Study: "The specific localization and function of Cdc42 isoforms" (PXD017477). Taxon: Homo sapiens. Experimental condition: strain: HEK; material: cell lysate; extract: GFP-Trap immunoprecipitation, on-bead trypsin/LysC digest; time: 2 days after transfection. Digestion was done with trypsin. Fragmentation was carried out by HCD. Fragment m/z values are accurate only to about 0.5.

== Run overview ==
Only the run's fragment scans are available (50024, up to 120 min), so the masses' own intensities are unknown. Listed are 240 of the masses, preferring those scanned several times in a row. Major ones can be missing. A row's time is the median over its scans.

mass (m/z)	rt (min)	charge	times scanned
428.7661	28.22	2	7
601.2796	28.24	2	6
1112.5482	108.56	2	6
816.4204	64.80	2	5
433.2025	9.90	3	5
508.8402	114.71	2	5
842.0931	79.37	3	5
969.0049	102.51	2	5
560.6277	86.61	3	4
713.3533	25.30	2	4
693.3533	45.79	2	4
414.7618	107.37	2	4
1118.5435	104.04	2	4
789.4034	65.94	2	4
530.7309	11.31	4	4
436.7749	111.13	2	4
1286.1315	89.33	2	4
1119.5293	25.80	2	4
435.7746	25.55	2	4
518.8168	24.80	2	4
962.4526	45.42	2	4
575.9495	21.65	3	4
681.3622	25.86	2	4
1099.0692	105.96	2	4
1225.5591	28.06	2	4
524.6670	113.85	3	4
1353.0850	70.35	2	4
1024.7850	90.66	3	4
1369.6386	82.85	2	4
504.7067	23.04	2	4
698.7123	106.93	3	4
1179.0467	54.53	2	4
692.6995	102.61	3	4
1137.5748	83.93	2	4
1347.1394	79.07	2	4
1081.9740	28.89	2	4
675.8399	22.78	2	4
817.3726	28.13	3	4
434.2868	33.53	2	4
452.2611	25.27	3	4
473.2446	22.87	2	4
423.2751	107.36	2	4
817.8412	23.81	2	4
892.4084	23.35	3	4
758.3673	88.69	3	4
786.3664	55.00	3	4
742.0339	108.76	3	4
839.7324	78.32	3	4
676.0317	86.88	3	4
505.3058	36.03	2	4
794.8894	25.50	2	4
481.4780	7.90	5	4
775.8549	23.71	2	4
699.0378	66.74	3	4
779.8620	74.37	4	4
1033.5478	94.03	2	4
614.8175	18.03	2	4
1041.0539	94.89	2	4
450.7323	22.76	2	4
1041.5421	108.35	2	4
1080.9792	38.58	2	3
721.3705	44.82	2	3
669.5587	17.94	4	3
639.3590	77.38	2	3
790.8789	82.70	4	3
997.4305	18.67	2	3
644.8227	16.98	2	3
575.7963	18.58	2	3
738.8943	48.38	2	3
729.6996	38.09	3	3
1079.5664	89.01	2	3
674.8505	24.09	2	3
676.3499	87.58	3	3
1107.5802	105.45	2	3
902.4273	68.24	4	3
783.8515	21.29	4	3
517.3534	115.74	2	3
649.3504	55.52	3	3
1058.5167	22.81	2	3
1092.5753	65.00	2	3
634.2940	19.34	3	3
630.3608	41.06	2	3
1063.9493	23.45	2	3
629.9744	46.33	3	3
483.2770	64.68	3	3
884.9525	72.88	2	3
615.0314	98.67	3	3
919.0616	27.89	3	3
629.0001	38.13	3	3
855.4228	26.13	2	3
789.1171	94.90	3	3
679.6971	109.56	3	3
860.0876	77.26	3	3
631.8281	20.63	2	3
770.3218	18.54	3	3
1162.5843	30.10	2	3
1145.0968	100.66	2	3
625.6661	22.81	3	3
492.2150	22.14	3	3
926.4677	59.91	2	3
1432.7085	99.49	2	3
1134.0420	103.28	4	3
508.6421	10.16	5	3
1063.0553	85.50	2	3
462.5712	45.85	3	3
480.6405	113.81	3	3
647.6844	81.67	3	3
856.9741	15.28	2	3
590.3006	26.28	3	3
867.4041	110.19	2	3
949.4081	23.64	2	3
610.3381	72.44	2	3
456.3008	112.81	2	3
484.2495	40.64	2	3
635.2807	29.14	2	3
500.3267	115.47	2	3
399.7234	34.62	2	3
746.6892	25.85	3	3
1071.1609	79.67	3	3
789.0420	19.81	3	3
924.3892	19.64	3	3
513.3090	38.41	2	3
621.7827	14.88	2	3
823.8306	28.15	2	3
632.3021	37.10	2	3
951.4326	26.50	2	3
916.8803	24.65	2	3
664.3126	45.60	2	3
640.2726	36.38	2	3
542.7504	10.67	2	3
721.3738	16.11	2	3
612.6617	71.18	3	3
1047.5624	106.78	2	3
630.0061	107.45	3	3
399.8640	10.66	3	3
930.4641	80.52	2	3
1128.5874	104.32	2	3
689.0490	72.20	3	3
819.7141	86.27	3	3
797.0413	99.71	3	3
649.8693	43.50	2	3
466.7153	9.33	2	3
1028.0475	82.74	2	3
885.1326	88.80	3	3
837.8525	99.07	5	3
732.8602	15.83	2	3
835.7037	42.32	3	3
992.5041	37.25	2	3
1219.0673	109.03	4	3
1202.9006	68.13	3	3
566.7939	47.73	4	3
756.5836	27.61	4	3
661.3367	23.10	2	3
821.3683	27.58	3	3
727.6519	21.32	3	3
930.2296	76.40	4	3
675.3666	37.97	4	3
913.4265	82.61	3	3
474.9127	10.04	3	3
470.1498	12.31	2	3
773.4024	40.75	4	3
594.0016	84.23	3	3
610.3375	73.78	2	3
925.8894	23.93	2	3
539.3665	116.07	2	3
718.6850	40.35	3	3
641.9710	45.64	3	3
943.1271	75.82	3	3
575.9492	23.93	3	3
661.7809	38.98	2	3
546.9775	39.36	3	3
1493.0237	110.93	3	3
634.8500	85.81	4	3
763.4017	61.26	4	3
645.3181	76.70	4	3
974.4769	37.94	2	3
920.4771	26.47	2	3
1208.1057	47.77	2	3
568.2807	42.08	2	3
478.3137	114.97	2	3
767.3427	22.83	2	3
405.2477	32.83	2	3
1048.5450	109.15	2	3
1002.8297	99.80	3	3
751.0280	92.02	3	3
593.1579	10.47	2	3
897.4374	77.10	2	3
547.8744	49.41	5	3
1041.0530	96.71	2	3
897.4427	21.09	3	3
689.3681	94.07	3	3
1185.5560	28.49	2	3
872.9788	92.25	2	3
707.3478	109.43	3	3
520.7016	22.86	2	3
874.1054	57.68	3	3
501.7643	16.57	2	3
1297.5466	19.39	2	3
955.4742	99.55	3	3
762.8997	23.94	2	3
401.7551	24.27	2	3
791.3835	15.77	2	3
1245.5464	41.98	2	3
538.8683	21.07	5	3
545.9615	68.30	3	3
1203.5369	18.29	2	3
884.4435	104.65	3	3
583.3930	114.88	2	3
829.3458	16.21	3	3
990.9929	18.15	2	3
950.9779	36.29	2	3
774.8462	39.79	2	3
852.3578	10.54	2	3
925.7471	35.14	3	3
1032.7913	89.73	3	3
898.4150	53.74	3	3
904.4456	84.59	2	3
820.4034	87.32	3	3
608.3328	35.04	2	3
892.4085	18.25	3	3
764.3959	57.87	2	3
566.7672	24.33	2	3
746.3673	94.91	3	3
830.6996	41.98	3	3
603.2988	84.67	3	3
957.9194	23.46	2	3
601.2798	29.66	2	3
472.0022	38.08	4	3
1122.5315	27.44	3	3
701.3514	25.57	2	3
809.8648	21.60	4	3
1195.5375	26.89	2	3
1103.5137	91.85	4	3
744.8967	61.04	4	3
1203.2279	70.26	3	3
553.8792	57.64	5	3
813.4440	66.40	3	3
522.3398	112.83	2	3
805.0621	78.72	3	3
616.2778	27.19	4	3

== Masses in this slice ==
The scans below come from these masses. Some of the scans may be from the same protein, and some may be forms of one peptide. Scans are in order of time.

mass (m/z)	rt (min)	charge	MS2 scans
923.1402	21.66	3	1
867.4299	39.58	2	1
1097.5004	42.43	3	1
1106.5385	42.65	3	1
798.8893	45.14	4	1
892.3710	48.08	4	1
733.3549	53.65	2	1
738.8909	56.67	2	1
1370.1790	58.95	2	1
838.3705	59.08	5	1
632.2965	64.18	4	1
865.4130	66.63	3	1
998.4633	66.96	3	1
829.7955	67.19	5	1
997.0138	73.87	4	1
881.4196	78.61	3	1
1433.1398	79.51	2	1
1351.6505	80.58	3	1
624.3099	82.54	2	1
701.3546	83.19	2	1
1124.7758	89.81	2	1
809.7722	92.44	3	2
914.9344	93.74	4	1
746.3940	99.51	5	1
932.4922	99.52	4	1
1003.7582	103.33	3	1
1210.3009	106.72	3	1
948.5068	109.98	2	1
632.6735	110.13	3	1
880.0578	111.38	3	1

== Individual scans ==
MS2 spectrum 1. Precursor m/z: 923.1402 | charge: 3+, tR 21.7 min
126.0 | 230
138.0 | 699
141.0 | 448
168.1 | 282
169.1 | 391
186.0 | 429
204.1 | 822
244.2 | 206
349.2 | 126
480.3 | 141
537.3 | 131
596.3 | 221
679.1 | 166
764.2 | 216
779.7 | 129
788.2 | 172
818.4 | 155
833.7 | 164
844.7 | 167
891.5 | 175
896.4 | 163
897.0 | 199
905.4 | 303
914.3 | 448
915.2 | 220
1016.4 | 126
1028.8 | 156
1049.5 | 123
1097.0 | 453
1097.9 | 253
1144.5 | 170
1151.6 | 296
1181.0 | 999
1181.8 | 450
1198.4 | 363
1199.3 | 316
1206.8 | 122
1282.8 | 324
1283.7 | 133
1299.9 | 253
Annotated peaks: -
Assignment: no peptide assigned

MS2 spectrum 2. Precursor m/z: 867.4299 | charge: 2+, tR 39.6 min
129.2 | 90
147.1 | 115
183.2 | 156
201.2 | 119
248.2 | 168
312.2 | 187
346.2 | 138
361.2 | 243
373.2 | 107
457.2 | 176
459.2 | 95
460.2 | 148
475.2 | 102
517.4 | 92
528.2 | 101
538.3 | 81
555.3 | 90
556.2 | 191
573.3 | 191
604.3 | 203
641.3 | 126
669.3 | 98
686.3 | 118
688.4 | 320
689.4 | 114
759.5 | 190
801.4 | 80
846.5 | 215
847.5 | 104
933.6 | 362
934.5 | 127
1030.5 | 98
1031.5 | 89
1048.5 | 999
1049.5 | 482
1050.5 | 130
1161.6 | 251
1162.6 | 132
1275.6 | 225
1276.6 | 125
Annotated peaks:
129.2  y1-H2O+
147.1  y1+
183.2  b2-H2O+
201.2  b2+
248.2  y2+
312.2  b3-H2O+
361.2  y3+
459.2  b4+
460.2  y4+
517.4  y5+
555.3  b5-H2O+
556.2  b5-NH3+
573.3  b5+
669.3  b6-NH3+
686.3  b6+
688.4  y7+
689.4  y7+ isotope
759.5  y8+
801.4  b7+
846.5  y9+
847.5  y9+ isotope
933.6  y10+
934.5  y10+ isotope
1030.5  y11-H2O+
1048.5  y11+
1049.5  y11+ isotope
1161.6  y12+
1162.6  y12+ isotope
1275.6  y13+
1276.6  y13+ isotope
Assignment: LSEENIDSSAGNGVLTK
Conf.: confident
From: RAB11-binding protein RELCH (RELCH, Q9P260)

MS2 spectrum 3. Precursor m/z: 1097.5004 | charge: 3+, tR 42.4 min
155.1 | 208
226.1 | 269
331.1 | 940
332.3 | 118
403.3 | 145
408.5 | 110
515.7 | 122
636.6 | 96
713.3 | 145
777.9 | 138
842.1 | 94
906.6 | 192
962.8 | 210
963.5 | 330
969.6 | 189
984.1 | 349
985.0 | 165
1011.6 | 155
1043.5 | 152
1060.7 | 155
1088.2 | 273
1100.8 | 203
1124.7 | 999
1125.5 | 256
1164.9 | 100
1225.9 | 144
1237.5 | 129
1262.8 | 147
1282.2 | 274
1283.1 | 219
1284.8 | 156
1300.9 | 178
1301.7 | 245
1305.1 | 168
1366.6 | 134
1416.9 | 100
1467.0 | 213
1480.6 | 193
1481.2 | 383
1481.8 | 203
Annotated peaks:
331.1  y4+
403.3  b3+
515.7  b8++
636.6  b11++ or b19-H2O+++
713.3  b13++
777.9  b14++
842.1  b15++
962.8  b19++
1011.6  b20++
1043.5  y10+
1124.7  b22++
1237.5  b24++
1366.6  y13+
1416.9  b27++
1480.6  y15+
Assignment: RMDEQRVDLAGGPEQGAGGPPEPQQQCQPGAS
Conf.: fairly confident
From: G-protein-signaling modulator 1 (GPSM1, Q86YR5)

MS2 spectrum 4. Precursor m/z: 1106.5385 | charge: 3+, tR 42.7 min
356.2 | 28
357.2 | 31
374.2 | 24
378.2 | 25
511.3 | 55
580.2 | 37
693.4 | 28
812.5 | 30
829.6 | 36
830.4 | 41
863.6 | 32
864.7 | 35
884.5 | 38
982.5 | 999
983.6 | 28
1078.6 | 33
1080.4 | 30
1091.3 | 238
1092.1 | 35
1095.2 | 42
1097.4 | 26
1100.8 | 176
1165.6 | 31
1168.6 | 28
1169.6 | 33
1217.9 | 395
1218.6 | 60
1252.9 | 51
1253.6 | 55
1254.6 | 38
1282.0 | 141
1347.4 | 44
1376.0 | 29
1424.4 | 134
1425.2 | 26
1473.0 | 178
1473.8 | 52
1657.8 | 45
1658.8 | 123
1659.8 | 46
Annotated peaks:
356.2  b4-H2O+
357.2  b4-NH3+
374.2  b4+
884.5  b10+
982.5  y34+++
1078.6  b26-H2O++
1091.3  y25++
1100.8  precursor-H2O+++
1217.9  y28++
1282.0  y30++
1347.4  y31++
1376.0  y32++
1424.4  y33++
1473.0  y34++
Assignment: QSGTPPGMGAPGVPGAAGVGGAGGREPSTASGGGQLNR
Conf.: fairly confident
From: RAB11-binding protein RELCH (RELCH, Q9P260)

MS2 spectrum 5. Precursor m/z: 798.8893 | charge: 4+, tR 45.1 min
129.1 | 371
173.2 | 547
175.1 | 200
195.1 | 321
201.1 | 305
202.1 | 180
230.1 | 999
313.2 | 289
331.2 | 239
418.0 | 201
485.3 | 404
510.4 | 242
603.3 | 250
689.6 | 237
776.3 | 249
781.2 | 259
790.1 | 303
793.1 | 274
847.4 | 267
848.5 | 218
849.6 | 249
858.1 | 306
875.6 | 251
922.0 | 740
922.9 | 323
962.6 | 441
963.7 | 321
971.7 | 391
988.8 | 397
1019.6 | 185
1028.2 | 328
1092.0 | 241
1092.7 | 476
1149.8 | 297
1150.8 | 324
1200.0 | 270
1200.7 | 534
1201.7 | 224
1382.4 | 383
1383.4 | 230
Annotated peaks:
129.1  y1-H2O+
230.1  b2+
313.2  b3-H2O+
331.2  b3+
418.0  y7++
510.4  y9++
776.3  b7-H2O+
849.6  y22+++ or y14-NH3++
858.1  y14++
922.0  y15++ or y24+++
962.6  y8+
963.7  y8+ isotope
971.7  y16++
988.8  y26+++
1019.6  y9+
1028.2  y17++
1092.0  y19++
1149.8  y20++
1200.0  y21++
1382.4  y24++
Assignment: TQTVCNFTDGALVQHQEWDGKESTITRK
Conf.: fairly confident
From: Fatty acid-binding protein 5 (FABP5, Q01469) (or a close relative)

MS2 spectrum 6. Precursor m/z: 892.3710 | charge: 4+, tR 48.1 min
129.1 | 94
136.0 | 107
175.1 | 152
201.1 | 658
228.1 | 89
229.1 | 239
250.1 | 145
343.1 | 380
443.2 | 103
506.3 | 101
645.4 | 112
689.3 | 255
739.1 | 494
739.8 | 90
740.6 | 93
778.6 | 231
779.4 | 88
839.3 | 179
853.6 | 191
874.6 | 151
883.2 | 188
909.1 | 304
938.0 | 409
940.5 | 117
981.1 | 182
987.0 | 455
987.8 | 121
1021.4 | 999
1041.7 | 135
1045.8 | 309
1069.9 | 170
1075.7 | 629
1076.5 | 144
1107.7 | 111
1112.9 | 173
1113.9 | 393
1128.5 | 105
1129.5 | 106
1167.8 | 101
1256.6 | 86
Annotated peaks:
136.0  Y immonium
175.1  y1+
201.1  a2+
229.1  b2+
343.1  b3+
443.2  y3+
506.3  b4+
645.4  y5+
778.6  y21+++
839.3  y7+
853.6  y16++
909.1  y25+++
938.0  y26+++
940.5  y8+
987.0  y27+++
1021.4  y19++ or y28+++
1075.7  y29+++
1113.9  y30+++
1128.5  y10+
1167.8  y21++
1256.6  y11+
Assignment: DLNYCFSGMSDHRYGDGGSTFQSTTGHCVHMR
Conf.: fairly confident
From: Heterogeneous nuclear ribonucleoprotein H (HNRNPH1, P31943)

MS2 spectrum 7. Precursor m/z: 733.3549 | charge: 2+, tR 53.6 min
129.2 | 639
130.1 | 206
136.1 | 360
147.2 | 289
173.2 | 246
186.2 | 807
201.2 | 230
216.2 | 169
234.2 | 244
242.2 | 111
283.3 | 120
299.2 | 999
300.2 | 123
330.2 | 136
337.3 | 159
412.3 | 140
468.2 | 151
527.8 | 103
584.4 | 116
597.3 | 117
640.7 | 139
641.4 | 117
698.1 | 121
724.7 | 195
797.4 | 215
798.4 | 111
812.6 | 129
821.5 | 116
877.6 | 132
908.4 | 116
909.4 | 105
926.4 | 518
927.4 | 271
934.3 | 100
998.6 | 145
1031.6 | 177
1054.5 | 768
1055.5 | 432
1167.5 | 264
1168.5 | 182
Annotated peaks:
129.2  y1-H2O+
147.2  y1+
186.2  b2+
216.2  y2-H2O+
234.2  y2+
299.2  b3+
337.3  y3+
412.3  b4+
468.2  y4+
527.8  y9++
584.4  y10++
597.3  y5+
698.1  y12++
724.7  precursor-H2O++
797.4  y7+
798.4  y7+ isotope
908.4  y8-H2O+
926.4  y8+
927.4  y8+ isotope
998.6  b9+
1054.5  y9+
1055.5  y9+ isotope
1167.5  y10+
1168.5  y10+ isotope
Assignment: ANLIKEAEEMCSK
Conf.: fairly confident
From: N-alpha-acetyltransferase 15, NatA auxiliary subunit (NAA15, Q9BXJ9)

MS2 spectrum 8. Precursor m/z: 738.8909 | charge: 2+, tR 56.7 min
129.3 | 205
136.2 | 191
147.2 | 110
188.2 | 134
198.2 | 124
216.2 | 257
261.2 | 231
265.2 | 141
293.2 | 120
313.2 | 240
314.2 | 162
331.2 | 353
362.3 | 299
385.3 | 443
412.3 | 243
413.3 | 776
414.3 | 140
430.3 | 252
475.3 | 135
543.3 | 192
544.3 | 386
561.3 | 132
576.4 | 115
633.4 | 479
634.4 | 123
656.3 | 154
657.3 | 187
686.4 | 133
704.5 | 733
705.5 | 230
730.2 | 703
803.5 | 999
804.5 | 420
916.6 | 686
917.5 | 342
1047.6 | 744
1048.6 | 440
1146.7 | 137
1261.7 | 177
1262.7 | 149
Annotated peaks:
147.2  y1+
188.2  a2+
198.2  b2-H2O+
216.2  b2+
261.2  y2+
313.2  b3-H2O+
331.2  b3+
362.3  y3+
412.3  b4-H2O+
413.3  b4-NH3+
414.3  b4-NH3+ isotope
430.3  b4+
475.3  y4+
543.3  b5-H2O+
544.3  b5-NH3+
561.3  b5+
576.4  y5+
633.4  y6+
634.4  y6+ isotope
656.3  b6-H2O+
657.3  b6-NH3+
686.4  y7-H2O+
704.5  y7+
705.5  y7+ isotope
730.2  precursor-H2O++
803.5  y8+
804.5  y8+ isotope
916.6  y9+
917.5  y9+ isotope
1047.6  y10+
1048.6  y10+ isotope
1146.7  y11+
1261.7  y12+
1262.7  y12+ isotope
Assignment: QSDVMIVAGTLTNK
Conf.: confident
From: NADH dehydrogenase [ubiquinone] iron-sulfur protein 7, mitochondrial (NDUFS7, O75251)

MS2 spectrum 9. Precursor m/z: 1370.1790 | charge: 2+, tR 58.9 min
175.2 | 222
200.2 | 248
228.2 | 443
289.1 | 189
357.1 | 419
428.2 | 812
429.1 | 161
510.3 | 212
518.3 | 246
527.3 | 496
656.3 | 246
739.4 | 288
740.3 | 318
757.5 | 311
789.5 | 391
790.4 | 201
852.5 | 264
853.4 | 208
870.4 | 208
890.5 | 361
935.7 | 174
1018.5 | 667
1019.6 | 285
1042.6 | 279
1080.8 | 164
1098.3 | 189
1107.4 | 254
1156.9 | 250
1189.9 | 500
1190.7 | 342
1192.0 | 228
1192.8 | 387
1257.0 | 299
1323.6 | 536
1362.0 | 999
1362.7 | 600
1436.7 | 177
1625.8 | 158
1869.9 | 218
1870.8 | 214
Annotated peaks:
175.2  y1+
200.2  a2+
228.2  b2+
289.1  y2+
357.1  b3+
428.2  b4+
429.1  b4+ isotope
510.3  b5-NH3+
518.3  y4+
527.3  b5+
656.3  b6+
739.4  b7-H2O+
740.3  b7-NH3+
757.5  b7+
789.5  y7+
790.4  y7+ isotope
852.5  b8-H2O+
870.4  b8+
890.5  y8+
935.7  y18++
1018.5  y9+
1019.6  y9+ isotope
1042.6  y20++
1098.3  y21-H2O++
1107.4  y21++
1156.9  y22++
1192.0  y23++
1257.0  y24++
1323.6  y12+
1362.0  precursor-NH3++
1436.7  y13+
1869.9  y18+
1870.8  y18+ isotope
Assignment: NLEAVETLGSTSTICSDKTGTLTQNR
Conf.: fairly confident
From: Sodium/potassium-transporting ATPase subunit alpha-1 (ATP1A1, P05023) (or a close relative)

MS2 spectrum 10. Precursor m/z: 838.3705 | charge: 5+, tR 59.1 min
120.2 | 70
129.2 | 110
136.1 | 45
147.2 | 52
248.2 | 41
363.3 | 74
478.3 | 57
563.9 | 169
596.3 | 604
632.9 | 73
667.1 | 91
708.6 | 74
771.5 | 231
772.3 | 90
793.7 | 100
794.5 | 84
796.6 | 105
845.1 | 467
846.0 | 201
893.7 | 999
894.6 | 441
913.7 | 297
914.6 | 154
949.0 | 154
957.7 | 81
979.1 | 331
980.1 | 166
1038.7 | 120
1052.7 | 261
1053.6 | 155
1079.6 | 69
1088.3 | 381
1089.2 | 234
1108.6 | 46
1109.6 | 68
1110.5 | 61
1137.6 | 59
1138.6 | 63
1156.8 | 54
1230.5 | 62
Annotated peaks:
120.2  F immonium
136.1  Y immonium
363.3  y3+
478.3  y4+
667.1  y12++
796.6  y15++
845.1  y16++
893.7  y17++
913.7  b14++
957.7  y18++
979.1  b15++
1052.7  b16++
1079.6  y10+
1088.3  b17++
1137.6  b18++
Assignment: LWEQSGHWEHYQEDMFAVQPPGSDRPPSSQSDDSTR picked at isotope +1
Conf.: fairly confident
From: Threonine--tRNA ligase, mitochondrial (TARS2, Q9BW92)

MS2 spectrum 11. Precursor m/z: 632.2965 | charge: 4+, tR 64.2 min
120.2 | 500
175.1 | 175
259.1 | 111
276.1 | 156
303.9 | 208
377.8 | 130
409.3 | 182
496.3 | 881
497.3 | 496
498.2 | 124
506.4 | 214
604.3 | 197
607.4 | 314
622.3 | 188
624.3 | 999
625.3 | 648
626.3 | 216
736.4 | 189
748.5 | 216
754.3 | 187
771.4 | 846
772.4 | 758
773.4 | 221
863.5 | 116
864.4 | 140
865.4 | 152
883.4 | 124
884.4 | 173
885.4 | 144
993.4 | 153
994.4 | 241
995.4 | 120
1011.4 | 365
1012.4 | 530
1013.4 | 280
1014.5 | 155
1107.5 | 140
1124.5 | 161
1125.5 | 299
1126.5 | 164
Annotated peaks: -
Assignment: unknown

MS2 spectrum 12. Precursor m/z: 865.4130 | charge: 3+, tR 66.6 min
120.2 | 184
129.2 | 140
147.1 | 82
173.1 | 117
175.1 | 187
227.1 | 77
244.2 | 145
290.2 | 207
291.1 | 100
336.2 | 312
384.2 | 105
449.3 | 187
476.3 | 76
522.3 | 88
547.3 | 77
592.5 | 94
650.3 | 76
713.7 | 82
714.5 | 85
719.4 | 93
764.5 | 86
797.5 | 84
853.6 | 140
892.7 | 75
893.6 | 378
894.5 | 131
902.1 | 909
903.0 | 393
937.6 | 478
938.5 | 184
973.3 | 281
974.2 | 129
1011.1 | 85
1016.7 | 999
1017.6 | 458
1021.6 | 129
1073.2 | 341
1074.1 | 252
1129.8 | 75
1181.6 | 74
Annotated peaks:
120.2  F immonium
175.1  y1+
290.2  y2+
336.2  b3+
449.3  b4+
719.4  y6+
853.6  y14++
902.1  y15++
937.6  y16++
973.3  y17++
1016.7  y18++
1073.2  y19++
1129.8  y20++
Assignment: GMFLISAAPPEMYEVHTASRDDR picked at isotope +1
Conf.: fairly confident
From: Rho guanine nucleotide exchange factor 2 (ARHGEF2, Q92974)

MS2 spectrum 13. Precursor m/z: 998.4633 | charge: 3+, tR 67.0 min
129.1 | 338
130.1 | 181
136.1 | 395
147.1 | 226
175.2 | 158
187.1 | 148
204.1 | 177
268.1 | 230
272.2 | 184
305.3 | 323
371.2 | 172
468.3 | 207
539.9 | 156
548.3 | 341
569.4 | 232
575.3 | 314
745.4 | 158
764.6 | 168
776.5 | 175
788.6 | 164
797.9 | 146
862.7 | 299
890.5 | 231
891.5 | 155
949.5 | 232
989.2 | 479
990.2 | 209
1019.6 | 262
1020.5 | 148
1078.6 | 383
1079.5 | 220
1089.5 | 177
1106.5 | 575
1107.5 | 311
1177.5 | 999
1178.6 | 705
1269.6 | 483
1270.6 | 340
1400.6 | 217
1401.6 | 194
Annotated peaks:
129.1  y1-H2O+
136.1  Y immonium
147.1  y1+
539.9  b10++
548.3  y5+
776.5  y7+
788.6  b15-H2O++
862.7  b16++
890.5  y8+
891.5  y8+ isotope
949.5  b9+
1019.6  y9+
1020.5  y9+ isotope
1078.6  b10+
1079.5  b10+ isotope
1089.5  y10-NH3+
1106.5  y10+
1107.5  y10+ isotope
1177.5  b11+
1178.6  b11+ isotope
1269.6  y11+
1270.6  y11+ isotope
1400.6  y12+
1401.6  y12+ isotope
Assignment: KLAEGSAYEEVPTSMMYSENDISNSIK
Conf.: fairly confident
From: 1-phosphatidylinositol 4,5-bisphosphate phosphodiesterase gamma-1 (PLCG1, P19174)

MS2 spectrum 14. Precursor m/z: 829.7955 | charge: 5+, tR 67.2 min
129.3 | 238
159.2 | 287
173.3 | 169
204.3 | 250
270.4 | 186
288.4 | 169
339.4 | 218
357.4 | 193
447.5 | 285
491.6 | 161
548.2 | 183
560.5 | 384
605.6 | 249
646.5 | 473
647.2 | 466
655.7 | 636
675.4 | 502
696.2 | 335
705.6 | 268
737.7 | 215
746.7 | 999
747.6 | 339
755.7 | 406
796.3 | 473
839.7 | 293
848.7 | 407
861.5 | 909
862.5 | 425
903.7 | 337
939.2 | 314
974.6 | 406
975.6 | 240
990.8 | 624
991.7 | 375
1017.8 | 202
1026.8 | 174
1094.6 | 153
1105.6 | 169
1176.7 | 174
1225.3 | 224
Annotated peaks:
129.3  y1-H2O+
159.2  W immonium
204.3  y2+
447.5  y4+
548.2  b10++
560.5  y5+
605.6  b11++
675.4  y6+
705.6  b13++
746.7  y22+++
861.5  y7+
862.5  y7+ isotope
903.7  y17++
939.2  y18++
974.6  y8+
975.6  y8+ isotope
990.8  b30+++ or y19++
1017.8  y30+++
1105.6  y9+
1176.7  y10+ or y23++
1225.3  y24++
Assignment: TN[+0.9840]HIGHTGYLNTVTVSPDGSLCASGGKDGQAMLWDLNEGK
Conf.: tentative
Close rivals: TNHIGHTGYLN[+0.9840]TVTVSPDGSLCASGGKDGQAMLWDLNEGK, doubtful; TNHIGHTGYLNTVTVSPDGSLCASGGKDGQAMLWDLNEGK picked at isotope +1, doubtful
From: Small ribosomal subunit protein RACK1 (RACK1, P63244)

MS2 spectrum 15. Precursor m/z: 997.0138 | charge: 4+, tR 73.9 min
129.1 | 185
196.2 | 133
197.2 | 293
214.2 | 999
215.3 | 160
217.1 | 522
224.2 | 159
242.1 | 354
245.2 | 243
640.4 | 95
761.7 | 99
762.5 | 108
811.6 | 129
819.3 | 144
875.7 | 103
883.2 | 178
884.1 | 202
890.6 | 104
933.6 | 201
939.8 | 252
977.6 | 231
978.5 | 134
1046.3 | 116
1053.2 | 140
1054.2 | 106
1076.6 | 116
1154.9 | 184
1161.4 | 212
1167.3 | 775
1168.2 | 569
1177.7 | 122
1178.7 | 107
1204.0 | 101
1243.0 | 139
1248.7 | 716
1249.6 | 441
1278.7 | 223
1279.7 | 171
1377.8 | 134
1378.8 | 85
Annotated peaks:
129.1  y1-H2O+
214.2  a2+
224.2  b2-H2O+
242.1  b2+
819.3  y16++
875.7  y25+++
883.2  b17++ or y17++
890.6  y8+
939.8  y18++
977.6  y9+
978.5  y9+ isotope
1046.3  y20++
1053.2  y30+++
1076.6  y10+
1167.3  y34+++
1177.7  y11+
1178.7  y11+ isotope
1204.0  y23++
1248.7  y36+++
1278.7  y12+
1279.7  y12+ isotope
1377.8  y13+
1378.8  y13+ isotope
Assignment: QIPFPSGTPLHANSMVSENVIQSTAVTTVSSGTKEQIK picked at isotope +1
Conf.: doubtful
Close rivals: QIPFPSGTPLHANSMVSEN(+0.98)VIQSTAVTTVSSGTKEQIK, doubtful; QIPFPSGTPLHANSMVSENVIQ(+0.98)STAVTTVSSGTKEQIK, doubtful; QIPFPSGTPLHAN(+0.98)SMVSENVIQSTAVTTVSSGTKEQIK, doubtful
From: Aminoacyl tRNA synthase complex-interacting multifunctional protein 1 (AIMP1, Q12904), if the peptide is right

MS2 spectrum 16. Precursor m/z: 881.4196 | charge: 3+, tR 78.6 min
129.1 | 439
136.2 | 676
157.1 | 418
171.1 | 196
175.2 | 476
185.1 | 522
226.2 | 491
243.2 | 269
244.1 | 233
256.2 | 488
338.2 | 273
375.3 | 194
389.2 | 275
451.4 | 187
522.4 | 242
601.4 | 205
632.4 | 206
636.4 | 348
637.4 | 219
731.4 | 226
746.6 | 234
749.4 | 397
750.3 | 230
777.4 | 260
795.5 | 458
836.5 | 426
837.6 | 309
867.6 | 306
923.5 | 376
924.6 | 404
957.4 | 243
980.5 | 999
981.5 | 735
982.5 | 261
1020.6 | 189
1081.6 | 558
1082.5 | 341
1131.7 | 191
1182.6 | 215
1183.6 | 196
Annotated peaks:
136.2  Y immonium
157.1  y1-H2O+ or a2+
175.2  y1+
185.1  b2+
226.2  y3++
256.2  b3+
338.2  y2+
375.3  a4+ or y6++
451.4  y3+
522.4  y4+
632.4  b6+
636.4  y5+
749.4  y6+
750.3  y6+ isotope
777.4  b7-H2O+
795.5  b7+
836.5  y7+
923.5  y8+
924.6  y17++
980.5  y9+
981.5  y9+ isotope
1020.6  b9+
1081.6  y10+
1082.5  y10+ isotope
1182.6  y11+
Assignment: AIAFTQYPQYSCSTTGSSLNAIYR
Conf.: fairly confident
From: Ferrochelatase, mitochondrial (FECH, P22830)

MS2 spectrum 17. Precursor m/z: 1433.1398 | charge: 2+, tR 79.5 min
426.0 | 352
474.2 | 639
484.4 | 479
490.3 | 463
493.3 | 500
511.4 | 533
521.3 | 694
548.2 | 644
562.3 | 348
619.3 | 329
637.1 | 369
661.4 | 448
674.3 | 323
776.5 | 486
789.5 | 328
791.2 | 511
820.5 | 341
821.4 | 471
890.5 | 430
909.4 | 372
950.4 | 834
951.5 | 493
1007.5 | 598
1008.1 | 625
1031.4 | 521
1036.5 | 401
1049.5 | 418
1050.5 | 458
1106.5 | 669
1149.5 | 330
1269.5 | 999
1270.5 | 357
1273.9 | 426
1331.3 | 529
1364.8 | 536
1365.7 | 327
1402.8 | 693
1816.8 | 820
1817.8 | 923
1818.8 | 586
Compared with scan 13, the neutral mass is about 128.10 Da lighter. Recurring here: scan 13's y5+, y7+, y8+, y10+ and y11+. Shifted by that mass: that scan's b9+ to 821.4 (b8+ here), b10+ to 950.4 (b9+ here), b11+ to 1049.5 (b10+ here).
Annotated peaks:
548.2  y5+
661.4  y6+
674.3  b7-H2O+
776.5  y7+
821.4  b8+
890.5  y8+
909.4  y16++
950.4  b9+
951.5  b9+ isotope
1031.4  b10-H2O+
1049.5  b10+
1106.5  y10+
1269.5  y11+
1270.5  y11+ isotope
1816.8  y16+
1817.8  y16+ isotope
Assignment: LAEGSAYEEVPTSMMYSENDISNSIK
Conf.: fairly confident
From: 1-phosphatidylinositol 4,5-bisphosphate phosphodiesterase gamma-1 (PLCG1, P19174)

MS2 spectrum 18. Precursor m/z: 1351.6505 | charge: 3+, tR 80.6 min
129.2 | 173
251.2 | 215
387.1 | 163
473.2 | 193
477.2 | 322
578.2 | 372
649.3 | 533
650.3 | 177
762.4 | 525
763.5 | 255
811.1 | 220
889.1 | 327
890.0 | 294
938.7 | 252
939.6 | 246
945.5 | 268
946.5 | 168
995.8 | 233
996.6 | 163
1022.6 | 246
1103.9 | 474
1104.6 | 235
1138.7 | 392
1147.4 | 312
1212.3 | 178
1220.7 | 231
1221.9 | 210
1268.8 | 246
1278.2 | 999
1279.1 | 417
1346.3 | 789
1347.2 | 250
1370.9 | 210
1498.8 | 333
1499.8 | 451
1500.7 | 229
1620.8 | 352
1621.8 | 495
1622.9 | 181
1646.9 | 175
Annotated peaks:
129.2  y1-H2O+
387.1  b4-NH3+
473.2  b5-H2O+
477.2  y5+
578.2  y6+
649.3  y7+
650.3  y7+ isotope
762.4  y8+
763.5  y8+ isotope
889.1  b17++
938.7  b18++
995.8  b19++
1022.6  y10+
1103.9  b21++
1138.7  y21++
1147.4  b22++
1220.7  b23++ or y12-H2O+
1268.8  b24-H2O++
1498.8  y14+
Assignment: SNTTSKPSHLVDAHTAEVNCLSFNPYSEFILATGSADK picked at isotope +1
Conf.: doubtful
Close rivals: SNTTSKPSHLVDAHTAEVN[+0.9840]CLSFNPYSEFILATGSADK, doubtful; SN[+0.9840]TTSKPSHLVDAHTAEVNCLSFNPYSEFILATGSADK, doubtful; SNTTSKPSHLVDAHTAEVNCLSFN[+0.9840]PYSEFILATGSADK, doubtful
From: Histone-binding protein RBBP7 (RBBP7, Q16576)

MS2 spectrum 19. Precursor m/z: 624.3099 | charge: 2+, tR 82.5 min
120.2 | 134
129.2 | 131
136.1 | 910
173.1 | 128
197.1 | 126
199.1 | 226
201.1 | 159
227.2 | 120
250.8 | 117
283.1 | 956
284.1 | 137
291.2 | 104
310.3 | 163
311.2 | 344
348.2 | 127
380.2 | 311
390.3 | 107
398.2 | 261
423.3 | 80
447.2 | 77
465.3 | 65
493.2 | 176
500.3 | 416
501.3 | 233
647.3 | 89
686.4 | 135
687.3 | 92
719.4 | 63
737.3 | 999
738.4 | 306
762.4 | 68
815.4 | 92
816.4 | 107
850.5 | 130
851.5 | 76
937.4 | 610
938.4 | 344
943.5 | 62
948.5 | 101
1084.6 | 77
Annotated peaks:
120.2  F immonium
129.2  y1-H2O+
283.1  a2+
291.2  y3+
311.2  b2+
380.2  b3-H2O+
390.3  y4+
398.2  b3+
493.2  y5+ or b4-H2O+
719.4  y7-H2O+
737.3  y7+
738.4  y7+ isotope
850.5  y8+
851.5  y8+ isotope
937.4  y9+
938.4  y9+ isotope
1084.6  y10+
Assignment: YFSLPFCVGSK
Conf.: fairly confident
From: Transmembrane 9 superfamily member 3 (TM9SF3, Q9HD45)

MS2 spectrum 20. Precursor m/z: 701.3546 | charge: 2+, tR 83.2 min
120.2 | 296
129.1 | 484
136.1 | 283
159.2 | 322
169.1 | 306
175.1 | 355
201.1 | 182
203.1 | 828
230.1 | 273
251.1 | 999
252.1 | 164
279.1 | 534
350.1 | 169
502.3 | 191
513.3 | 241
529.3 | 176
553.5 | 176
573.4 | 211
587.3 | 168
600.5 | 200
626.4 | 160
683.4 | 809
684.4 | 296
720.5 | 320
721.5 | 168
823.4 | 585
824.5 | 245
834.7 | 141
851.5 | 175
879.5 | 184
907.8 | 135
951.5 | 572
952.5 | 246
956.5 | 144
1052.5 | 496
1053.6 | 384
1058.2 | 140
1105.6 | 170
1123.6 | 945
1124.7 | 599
Annotated peaks:
175.1  y1+
251.1  a2+
279.1  b2+
350.1  b3+
502.3  y4+
553.5  y10-H2O++
573.4  y5+
720.5  y6+
721.5  y6+ isotope
823.4  y7+
824.5  y7+ isotope
951.5  y8+
952.5  y8+ isotope
1052.5  y9+
1053.6  y9+ isotope
1105.6  y10-H2O+
1123.6  y10+
1124.7  y10+ isotope
Assignment: FMATQCFATLIR
Conf.: fairly confident
From: TATA-binding protein-associated factor 172 (BTAF1, O14981)

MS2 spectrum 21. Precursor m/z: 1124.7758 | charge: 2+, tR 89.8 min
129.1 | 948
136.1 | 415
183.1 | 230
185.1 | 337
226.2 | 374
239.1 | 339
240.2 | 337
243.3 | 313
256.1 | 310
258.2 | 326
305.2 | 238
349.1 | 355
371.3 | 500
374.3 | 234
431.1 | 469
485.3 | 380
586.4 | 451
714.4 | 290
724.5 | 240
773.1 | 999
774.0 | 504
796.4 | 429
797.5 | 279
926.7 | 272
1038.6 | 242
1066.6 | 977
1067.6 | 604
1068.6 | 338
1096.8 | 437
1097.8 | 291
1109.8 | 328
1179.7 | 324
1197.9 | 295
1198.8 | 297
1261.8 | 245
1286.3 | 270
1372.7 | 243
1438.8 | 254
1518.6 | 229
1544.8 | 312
Annotated peaks: -
Assignment: unknown

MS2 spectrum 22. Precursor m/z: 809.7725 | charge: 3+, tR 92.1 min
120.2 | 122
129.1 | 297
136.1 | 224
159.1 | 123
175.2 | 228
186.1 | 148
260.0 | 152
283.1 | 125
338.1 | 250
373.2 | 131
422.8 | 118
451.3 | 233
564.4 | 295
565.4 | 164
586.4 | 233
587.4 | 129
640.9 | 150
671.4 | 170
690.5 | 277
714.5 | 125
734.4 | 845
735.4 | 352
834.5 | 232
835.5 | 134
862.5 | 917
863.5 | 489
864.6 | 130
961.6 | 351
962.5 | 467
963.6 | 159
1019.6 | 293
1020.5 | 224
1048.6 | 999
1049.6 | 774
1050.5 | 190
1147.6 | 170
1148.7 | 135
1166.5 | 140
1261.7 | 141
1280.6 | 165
Annotated peaks:
120.2  F immonium
136.1  Y immonium
175.2  y1+
186.1  b2-NH3+
260.0  b3+
338.1  y2+
373.2  b4+
451.3  y3+
564.4  y4+
640.9  b12++
671.4  b7+
690.5  b13++
734.4  y6+
735.4  y6+ isotope
834.5  b8+
835.5  b8+ isotope
862.5  y7+
863.5  y7+ isotope
961.6  y8+
962.5  b9+
963.6  b9+ isotope
1019.6  b10+
1020.5  b10+ isotope
1048.6  y9+
1049.6  y9+ isotope
1147.6  y10+
1148.7  y10+ isotope
1166.5  b11+
1261.7  y11+
1280.6  b12+
Assignment: SDGIKGLYQGFNVSVQGIIIYR
Conf.: confident
From: ADP/ATP translocase 2 (SLC25A5, P05141)

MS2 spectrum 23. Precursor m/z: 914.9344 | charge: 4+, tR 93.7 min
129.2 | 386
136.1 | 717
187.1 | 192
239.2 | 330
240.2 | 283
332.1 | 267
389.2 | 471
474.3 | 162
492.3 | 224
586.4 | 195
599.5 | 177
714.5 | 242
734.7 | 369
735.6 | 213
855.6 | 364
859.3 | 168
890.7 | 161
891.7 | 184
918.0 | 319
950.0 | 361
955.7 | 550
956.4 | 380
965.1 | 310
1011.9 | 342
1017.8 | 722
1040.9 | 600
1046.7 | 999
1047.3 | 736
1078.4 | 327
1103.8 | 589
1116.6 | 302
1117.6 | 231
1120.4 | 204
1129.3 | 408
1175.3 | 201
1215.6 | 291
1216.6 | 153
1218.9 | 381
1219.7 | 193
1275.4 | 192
Annotated peaks:
129.2  y1-H2O+
136.1  Y immonium
187.1  b2+
332.1  b3-H2O+
389.2  b4-H2O+
492.3  a5+
599.5  y6+
714.5  y7+
955.7  y27+++
965.1  y18++
1017.8  y28+++
1046.7  y29+++
1078.4  y20++
1116.6  y10+
1117.6  y10+ isotope
1175.3  y22++
1215.6  y11+
1216.6  y11+ isotope
1218.9  y23++
1275.4  y24++
Assignment: EGYGLSWNSNLSGHLLSASDDHTVCLWDINAGPK
Conf.: fairly confident
From: Histone-binding protein RBBP7 (RBBP7, Q16576)

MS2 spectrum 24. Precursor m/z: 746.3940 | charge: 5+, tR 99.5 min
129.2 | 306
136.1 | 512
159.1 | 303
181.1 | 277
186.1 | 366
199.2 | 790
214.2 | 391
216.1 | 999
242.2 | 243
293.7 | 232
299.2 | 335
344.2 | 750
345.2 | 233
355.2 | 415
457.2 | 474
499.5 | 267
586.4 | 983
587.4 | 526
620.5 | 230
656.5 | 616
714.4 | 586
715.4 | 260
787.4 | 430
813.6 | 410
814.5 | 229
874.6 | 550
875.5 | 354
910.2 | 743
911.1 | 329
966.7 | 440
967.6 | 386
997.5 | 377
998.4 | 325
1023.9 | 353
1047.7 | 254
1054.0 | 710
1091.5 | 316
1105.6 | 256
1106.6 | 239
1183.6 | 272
Annotated peaks:
129.2  y1-H2O+
136.1  Y immonium
159.1  W immonium
216.1  b2+
344.2  b3+
355.2  y3+
457.2  b4+
499.5  y8++
656.5  y5+
787.4  y6+
874.6  y15++
910.2  y16++
966.7  y17++
997.5  y8+
Assignment: SQQIIGQLSSLHNIYLIASIDHLNAPLMWDHAK picked at isotope +1
Conf.: tentative
Close rivals: SQQIIGQLSSLHNIYLIASIDHLN(+0.98)APLMWDHAK, doubtful; SQQIIGQLSSLHN(+0.98)IYLIASIDHLNAPLMWDHAK, doubtful
From: Origin recognition complex subunit 2 (ORC2, Q13416)

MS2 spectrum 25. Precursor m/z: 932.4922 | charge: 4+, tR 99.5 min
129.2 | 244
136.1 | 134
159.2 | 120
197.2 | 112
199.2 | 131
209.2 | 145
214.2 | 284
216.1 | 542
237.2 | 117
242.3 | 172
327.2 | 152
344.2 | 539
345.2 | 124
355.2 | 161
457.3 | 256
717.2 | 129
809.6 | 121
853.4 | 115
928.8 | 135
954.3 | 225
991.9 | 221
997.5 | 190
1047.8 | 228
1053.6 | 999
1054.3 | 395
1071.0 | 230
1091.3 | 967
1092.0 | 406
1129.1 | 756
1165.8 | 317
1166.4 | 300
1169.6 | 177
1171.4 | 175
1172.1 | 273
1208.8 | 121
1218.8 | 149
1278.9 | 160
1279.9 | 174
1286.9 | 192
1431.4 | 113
Annotated peaks:
129.2  y1-H2O+
136.1  Y immonium
159.2  W immonium
199.2  b2-NH3+
216.1  b2+
327.2  b3-NH3+
344.2  b3+
355.2  y3+
457.3  b4+
717.2  y12++
997.5  y8+
1053.6  y28+++
1171.4  y31+++
1286.9  y22++
Assignment: SQQIIGQLSSLHNIYLIASIDHLNAPLMWDHAK
Conf.: fairly confident
From: Origin recognition complex subunit 2 (ORC2, Q13416)

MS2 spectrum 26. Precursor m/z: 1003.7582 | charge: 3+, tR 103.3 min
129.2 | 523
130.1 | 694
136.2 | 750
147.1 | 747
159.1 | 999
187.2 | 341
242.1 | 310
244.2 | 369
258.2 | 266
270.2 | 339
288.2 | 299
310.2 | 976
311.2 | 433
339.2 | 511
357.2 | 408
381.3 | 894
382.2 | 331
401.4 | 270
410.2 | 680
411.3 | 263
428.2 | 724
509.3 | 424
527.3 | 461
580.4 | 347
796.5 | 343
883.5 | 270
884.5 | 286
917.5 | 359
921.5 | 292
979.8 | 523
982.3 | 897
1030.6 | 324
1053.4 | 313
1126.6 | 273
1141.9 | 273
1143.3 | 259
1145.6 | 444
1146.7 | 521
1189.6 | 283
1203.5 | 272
Annotated peaks:
129.2  y1-H2O+
136.2  Y immonium
147.1  y1+
187.2  b2+
270.2  b3-H2O+
288.2  b3+
310.2  y2+
339.2  b4-H2O+
357.2  b4+
381.3  y3+
382.2  y3+ isotope
410.2  b5-H2O+
411.3  b5-H2O+ isotope
428.2  b5+
509.3  y4+
527.3  b6+
580.4  y5+
883.5  b9+
1126.6  b11+
Assignment: EGTS[-18.0106]AVENLNEM[+15.9949]QCMWFQTECAQAYK
Conf.: doubtful
Close rivals: EGT[-18.0106]SAVENLNEMQCM[+15.9949]WFQTECAQAYK, doubtful
These differ only in where the modification sits.
From: N-alpha-acetyltransferase 15, NatA auxiliary subunit (NAA15, Q9BXJ9), if the peptide is right

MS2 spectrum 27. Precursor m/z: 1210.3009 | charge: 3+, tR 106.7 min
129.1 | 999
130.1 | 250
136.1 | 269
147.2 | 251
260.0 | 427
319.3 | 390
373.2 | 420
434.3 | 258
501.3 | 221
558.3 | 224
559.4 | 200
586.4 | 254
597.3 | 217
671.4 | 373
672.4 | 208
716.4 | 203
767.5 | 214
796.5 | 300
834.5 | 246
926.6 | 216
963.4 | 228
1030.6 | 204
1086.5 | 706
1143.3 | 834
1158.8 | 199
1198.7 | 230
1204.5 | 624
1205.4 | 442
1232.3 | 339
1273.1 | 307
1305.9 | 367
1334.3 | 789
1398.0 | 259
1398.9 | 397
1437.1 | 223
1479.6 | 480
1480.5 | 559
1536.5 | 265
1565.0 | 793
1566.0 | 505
Annotated peaks:
129.1  y1-H2O+
136.1  Y immonium
147.2  y1+
260.0  b3+
319.3  y3+
373.2  b4+
434.3  y4+
501.3  b5+
558.3  b6+
597.3  y5+
671.4  b7+
672.4  b7+ isotope
767.5  y7+
834.5  b8+
926.6  y25-H2O+++
1086.5  y29+++
1143.3  y31+++
1204.5  precursor-H2O+++
1232.3  y22++
1305.9  y23++
1334.3  y24++
1398.0  y25++
1479.6  y26++
1536.5  y27++
1565.0  y28++
Assignment: SDGIKGLYQGFNVSVQ(+0.98)GIIIYRAAYFGIYDTAK
Conf.: doubtful
Close rivals: SDGIKGLYQGFN(+0.98)VSVQGIIIYRAAYFGIYDTAK, doubtful; SDGIKGLYQGFNVSVQGIIIYRAAYFGIYDTAK picked at isotope +1, doubtful; SDGIKGLYQ(+0.98)GFNVSVQGIIIYRAAYFGIYDTAK, doubtful
From: ADP/ATP translocase 2 (SLC25A5, P05141), if the peptide is right

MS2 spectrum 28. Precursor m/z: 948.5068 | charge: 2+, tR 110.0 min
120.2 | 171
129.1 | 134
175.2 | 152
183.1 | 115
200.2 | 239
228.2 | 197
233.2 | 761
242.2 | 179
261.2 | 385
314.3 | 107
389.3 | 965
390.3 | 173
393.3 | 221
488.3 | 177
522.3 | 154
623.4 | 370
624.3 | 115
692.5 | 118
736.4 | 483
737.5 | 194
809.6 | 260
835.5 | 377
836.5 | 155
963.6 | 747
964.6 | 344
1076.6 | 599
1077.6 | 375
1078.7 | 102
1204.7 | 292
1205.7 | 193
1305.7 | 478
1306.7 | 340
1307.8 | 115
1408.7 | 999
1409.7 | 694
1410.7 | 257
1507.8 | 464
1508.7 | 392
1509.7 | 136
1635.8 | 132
Annotated peaks:
175.2  y1+
233.2  a2+
261.2  b2+
389.3  b3+
390.3  b3+ isotope
393.3  y3+
488.3  b4+
522.3  y4+
623.4  y5+
624.3  y5+ isotope
692.5  b6+
736.4  y6+
737.5  y6+ isotope
809.6  y14-H2O++
835.5  y7+
836.5  y7+ isotope
963.6  y8+
964.6  y8+ isotope
1076.6  y9+
1077.6  y9+ isotope
1204.7  y10+
1205.7  y10+ isotope
1305.7  y11+
1306.7  y11+ isotope
1408.7  y12+
1409.7  y12+ isotope
1507.8  y13+
1508.7  y13+ isotope
1635.8  y14+
Assignment: FIQVCTQLQVLTEAFR
Conf.: fairly confident
From: Peflin (PEF1, Q9UBV8)

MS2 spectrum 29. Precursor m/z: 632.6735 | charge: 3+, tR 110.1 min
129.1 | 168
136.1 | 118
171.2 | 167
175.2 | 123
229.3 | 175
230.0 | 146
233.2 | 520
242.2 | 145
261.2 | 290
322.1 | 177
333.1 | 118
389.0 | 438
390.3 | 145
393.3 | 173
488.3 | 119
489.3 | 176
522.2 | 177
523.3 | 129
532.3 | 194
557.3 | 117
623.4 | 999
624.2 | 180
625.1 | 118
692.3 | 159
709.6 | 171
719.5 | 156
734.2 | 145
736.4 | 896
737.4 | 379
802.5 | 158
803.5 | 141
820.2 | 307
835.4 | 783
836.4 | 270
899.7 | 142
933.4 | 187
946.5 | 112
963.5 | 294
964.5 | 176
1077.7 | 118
The same neutral mass as scan 28, at another charge and at about the same time. Recurring here: scan 28's b6+, y1+, y3+, y4+, y5+, y6+, y7+ and y8+.
Annotated peaks:
175.2  y1+
233.2  a2+
261.2  b2+
322.1  y2+
389.0  b3+
393.3  y3+
488.3  b4+
522.2  y4+
623.4  y5+
624.2  y5+ isotope
692.3  b6+
719.5  y6-NH3+
736.4  y6+
737.4  y6+ isotope
820.2  b7+
835.4  y7+
836.4  y7+ isotope
933.4  b8+
946.5  y8-NH3+
963.5  y8+
964.5  y8+ isotope
Assignment: FIQVCTQLQVLTEAFR
Conf.: fairly confident
From: Peflin (PEF1, Q9UBV8)

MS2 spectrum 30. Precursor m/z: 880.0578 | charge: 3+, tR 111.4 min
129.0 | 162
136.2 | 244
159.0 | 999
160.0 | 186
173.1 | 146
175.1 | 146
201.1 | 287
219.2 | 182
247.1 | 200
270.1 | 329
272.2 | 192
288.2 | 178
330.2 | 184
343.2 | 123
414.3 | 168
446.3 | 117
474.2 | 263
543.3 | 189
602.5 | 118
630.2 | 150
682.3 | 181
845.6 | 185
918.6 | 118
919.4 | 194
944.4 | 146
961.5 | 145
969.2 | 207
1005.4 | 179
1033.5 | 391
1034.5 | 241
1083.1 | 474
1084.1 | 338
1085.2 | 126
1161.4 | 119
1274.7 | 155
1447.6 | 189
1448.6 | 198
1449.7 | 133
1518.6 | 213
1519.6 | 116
Annotated peaks:
159.0  W immonium
175.1  y1+ or b2+
270.1  b3-H2O+
272.2  y2+
288.2  b3+
343.2  y3+
414.3  y4+
446.3  a4+
474.2  b4+
543.3  a5+
682.3  y6+
919.4  y17++
944.4  y8+
1005.4  b9+
1083.1  y20++
1448.6  b14-H2O+
Assignment: SSLWPM[+15.9949]T[-18.0106]FGLACCAVEMMHMAAPR
Conf.: tentative
From: NADH dehydrogenase [ubiquinone] iron-sulfur protein 7, mitochondrial (NDUFS7, O75251), if the peptide is right

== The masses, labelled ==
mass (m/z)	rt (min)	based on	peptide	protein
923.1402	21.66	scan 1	not assigned	-
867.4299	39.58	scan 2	LSEENIDSSAGNGVLTK	RELCH
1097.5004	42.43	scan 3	RMDEQRVDLAGGPEQGAGGPPEPQQQCQPGAS	GPSM1
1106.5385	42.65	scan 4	QSGTPPGMGAPGVPGAAGVGGAGGREPSTASGGGQLNR	RELCH
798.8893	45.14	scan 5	TQTVCNFTDGALVQHQEWDGKESTITRK	FABP5 (or a close relative)
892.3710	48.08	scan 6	DLNYCFSGMSDHRYGDGGSTFQSTTGHCVHMR	HNRNPH1
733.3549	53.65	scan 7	ANLIKEAEEMCSK	NAA15
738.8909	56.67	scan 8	QSDVMIVAGTLTNK	NDUFS7
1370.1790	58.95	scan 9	NLEAVETLGSTSTICSDKTGTLTQNR	ATP1A1 (or a close relative)
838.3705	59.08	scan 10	LWEQSGHWEHYQEDMFAVQPPGSDRPPSSQSDDSTR picked at isotope +1	TARS2
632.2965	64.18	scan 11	not assigned	-
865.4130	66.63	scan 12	GMFLISAAPPEMYEVHTASRDDR picked at isotope +1	ARHGEF2
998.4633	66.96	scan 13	KLAEGSAYEEVPTSMMYSENDISNSIK	PLCG1
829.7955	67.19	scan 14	TN[+0.9840]HIGHTGYLNTVTVSPDGSLCASGGKDGQAMLWDLNEGK (modification uncertain)	RACK1
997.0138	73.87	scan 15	QIPFPSGTPLHANSMVSENVIQSTAVTTVSSGTKEQIK picked at isotope +1 (only a guess)	AIMP1, if the peptide is right
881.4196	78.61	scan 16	AIAFTQYPQYSCSTTGSSLNAIYR	FECH
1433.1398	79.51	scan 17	LAEGSAYEEVPTSMMYSENDISNSIK	PLCG1
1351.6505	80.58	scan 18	SNTTSKPSHLVDAHTAEVNCLSFNPYSEFILATGSADK picked at isotope +1 (modification uncertain)	RBBP7
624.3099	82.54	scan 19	YFSLPFCVGSK	TM9SF3
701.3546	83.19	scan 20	FMATQCFATLIR	BTAF1
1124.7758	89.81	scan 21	not assigned	-
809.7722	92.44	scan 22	SDGIKGLYQGFNVSVQGIIIYR	SLC25A5
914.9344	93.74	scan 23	EGYGLSWNSNLSGHLLSASDDHTVCLWDINAGPK	RBBP7
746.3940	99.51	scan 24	SQQIIGQLSSLHNIYLIASIDHLNAPLMWDHAK picked at isotope +1 (modification uncertain)	ORC2
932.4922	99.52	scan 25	SQQIIGQLSSLHNIYLIASIDHLNAPLMWDHAK	ORC2
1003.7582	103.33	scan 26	EGTS[-18.0106]AVENLNEM[+15.9949]QCMWFQTECAQAYK (only a guess)	NAA15, if the peptide is right
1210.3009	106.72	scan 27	SDGIKGLYQGFNVSVQ(+0.98)GIIIYRAAYFGIYDTAK (only a guess)	SLC25A5, if the peptide is right
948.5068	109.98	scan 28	FIQVCTQLQVLTEAFR	PEF1
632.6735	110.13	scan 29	FIQVCTQLQVLTEAFR	PEF1
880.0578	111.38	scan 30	SSLWPM[+15.9949]T[-18.0106]FGLACCAVEMMHMAAPR (only a guess)	NDUFS7, if the peptide is right

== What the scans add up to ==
- Scans 2 and 4: 2 peptides of RAB11-binding protein RELCH (RELCH, Q9P260). These scans cover residues 140-177 and 888-904 of its 1216 residues.
- Scans 13 and 17: 2 peptides of 1-phosphatidylinositol 4,5-bisphosphate phosphodiesterase gamma-1 (PLCG1, P19174). These scans cover residues 465-491 of its 1290 residues.
- Scans 18 and 23: 2 peptides of Histone-binding protein RBBP7 (RBBP7, Q16576). These scans cover residues 178-211 and 258-295 of its 425 residues.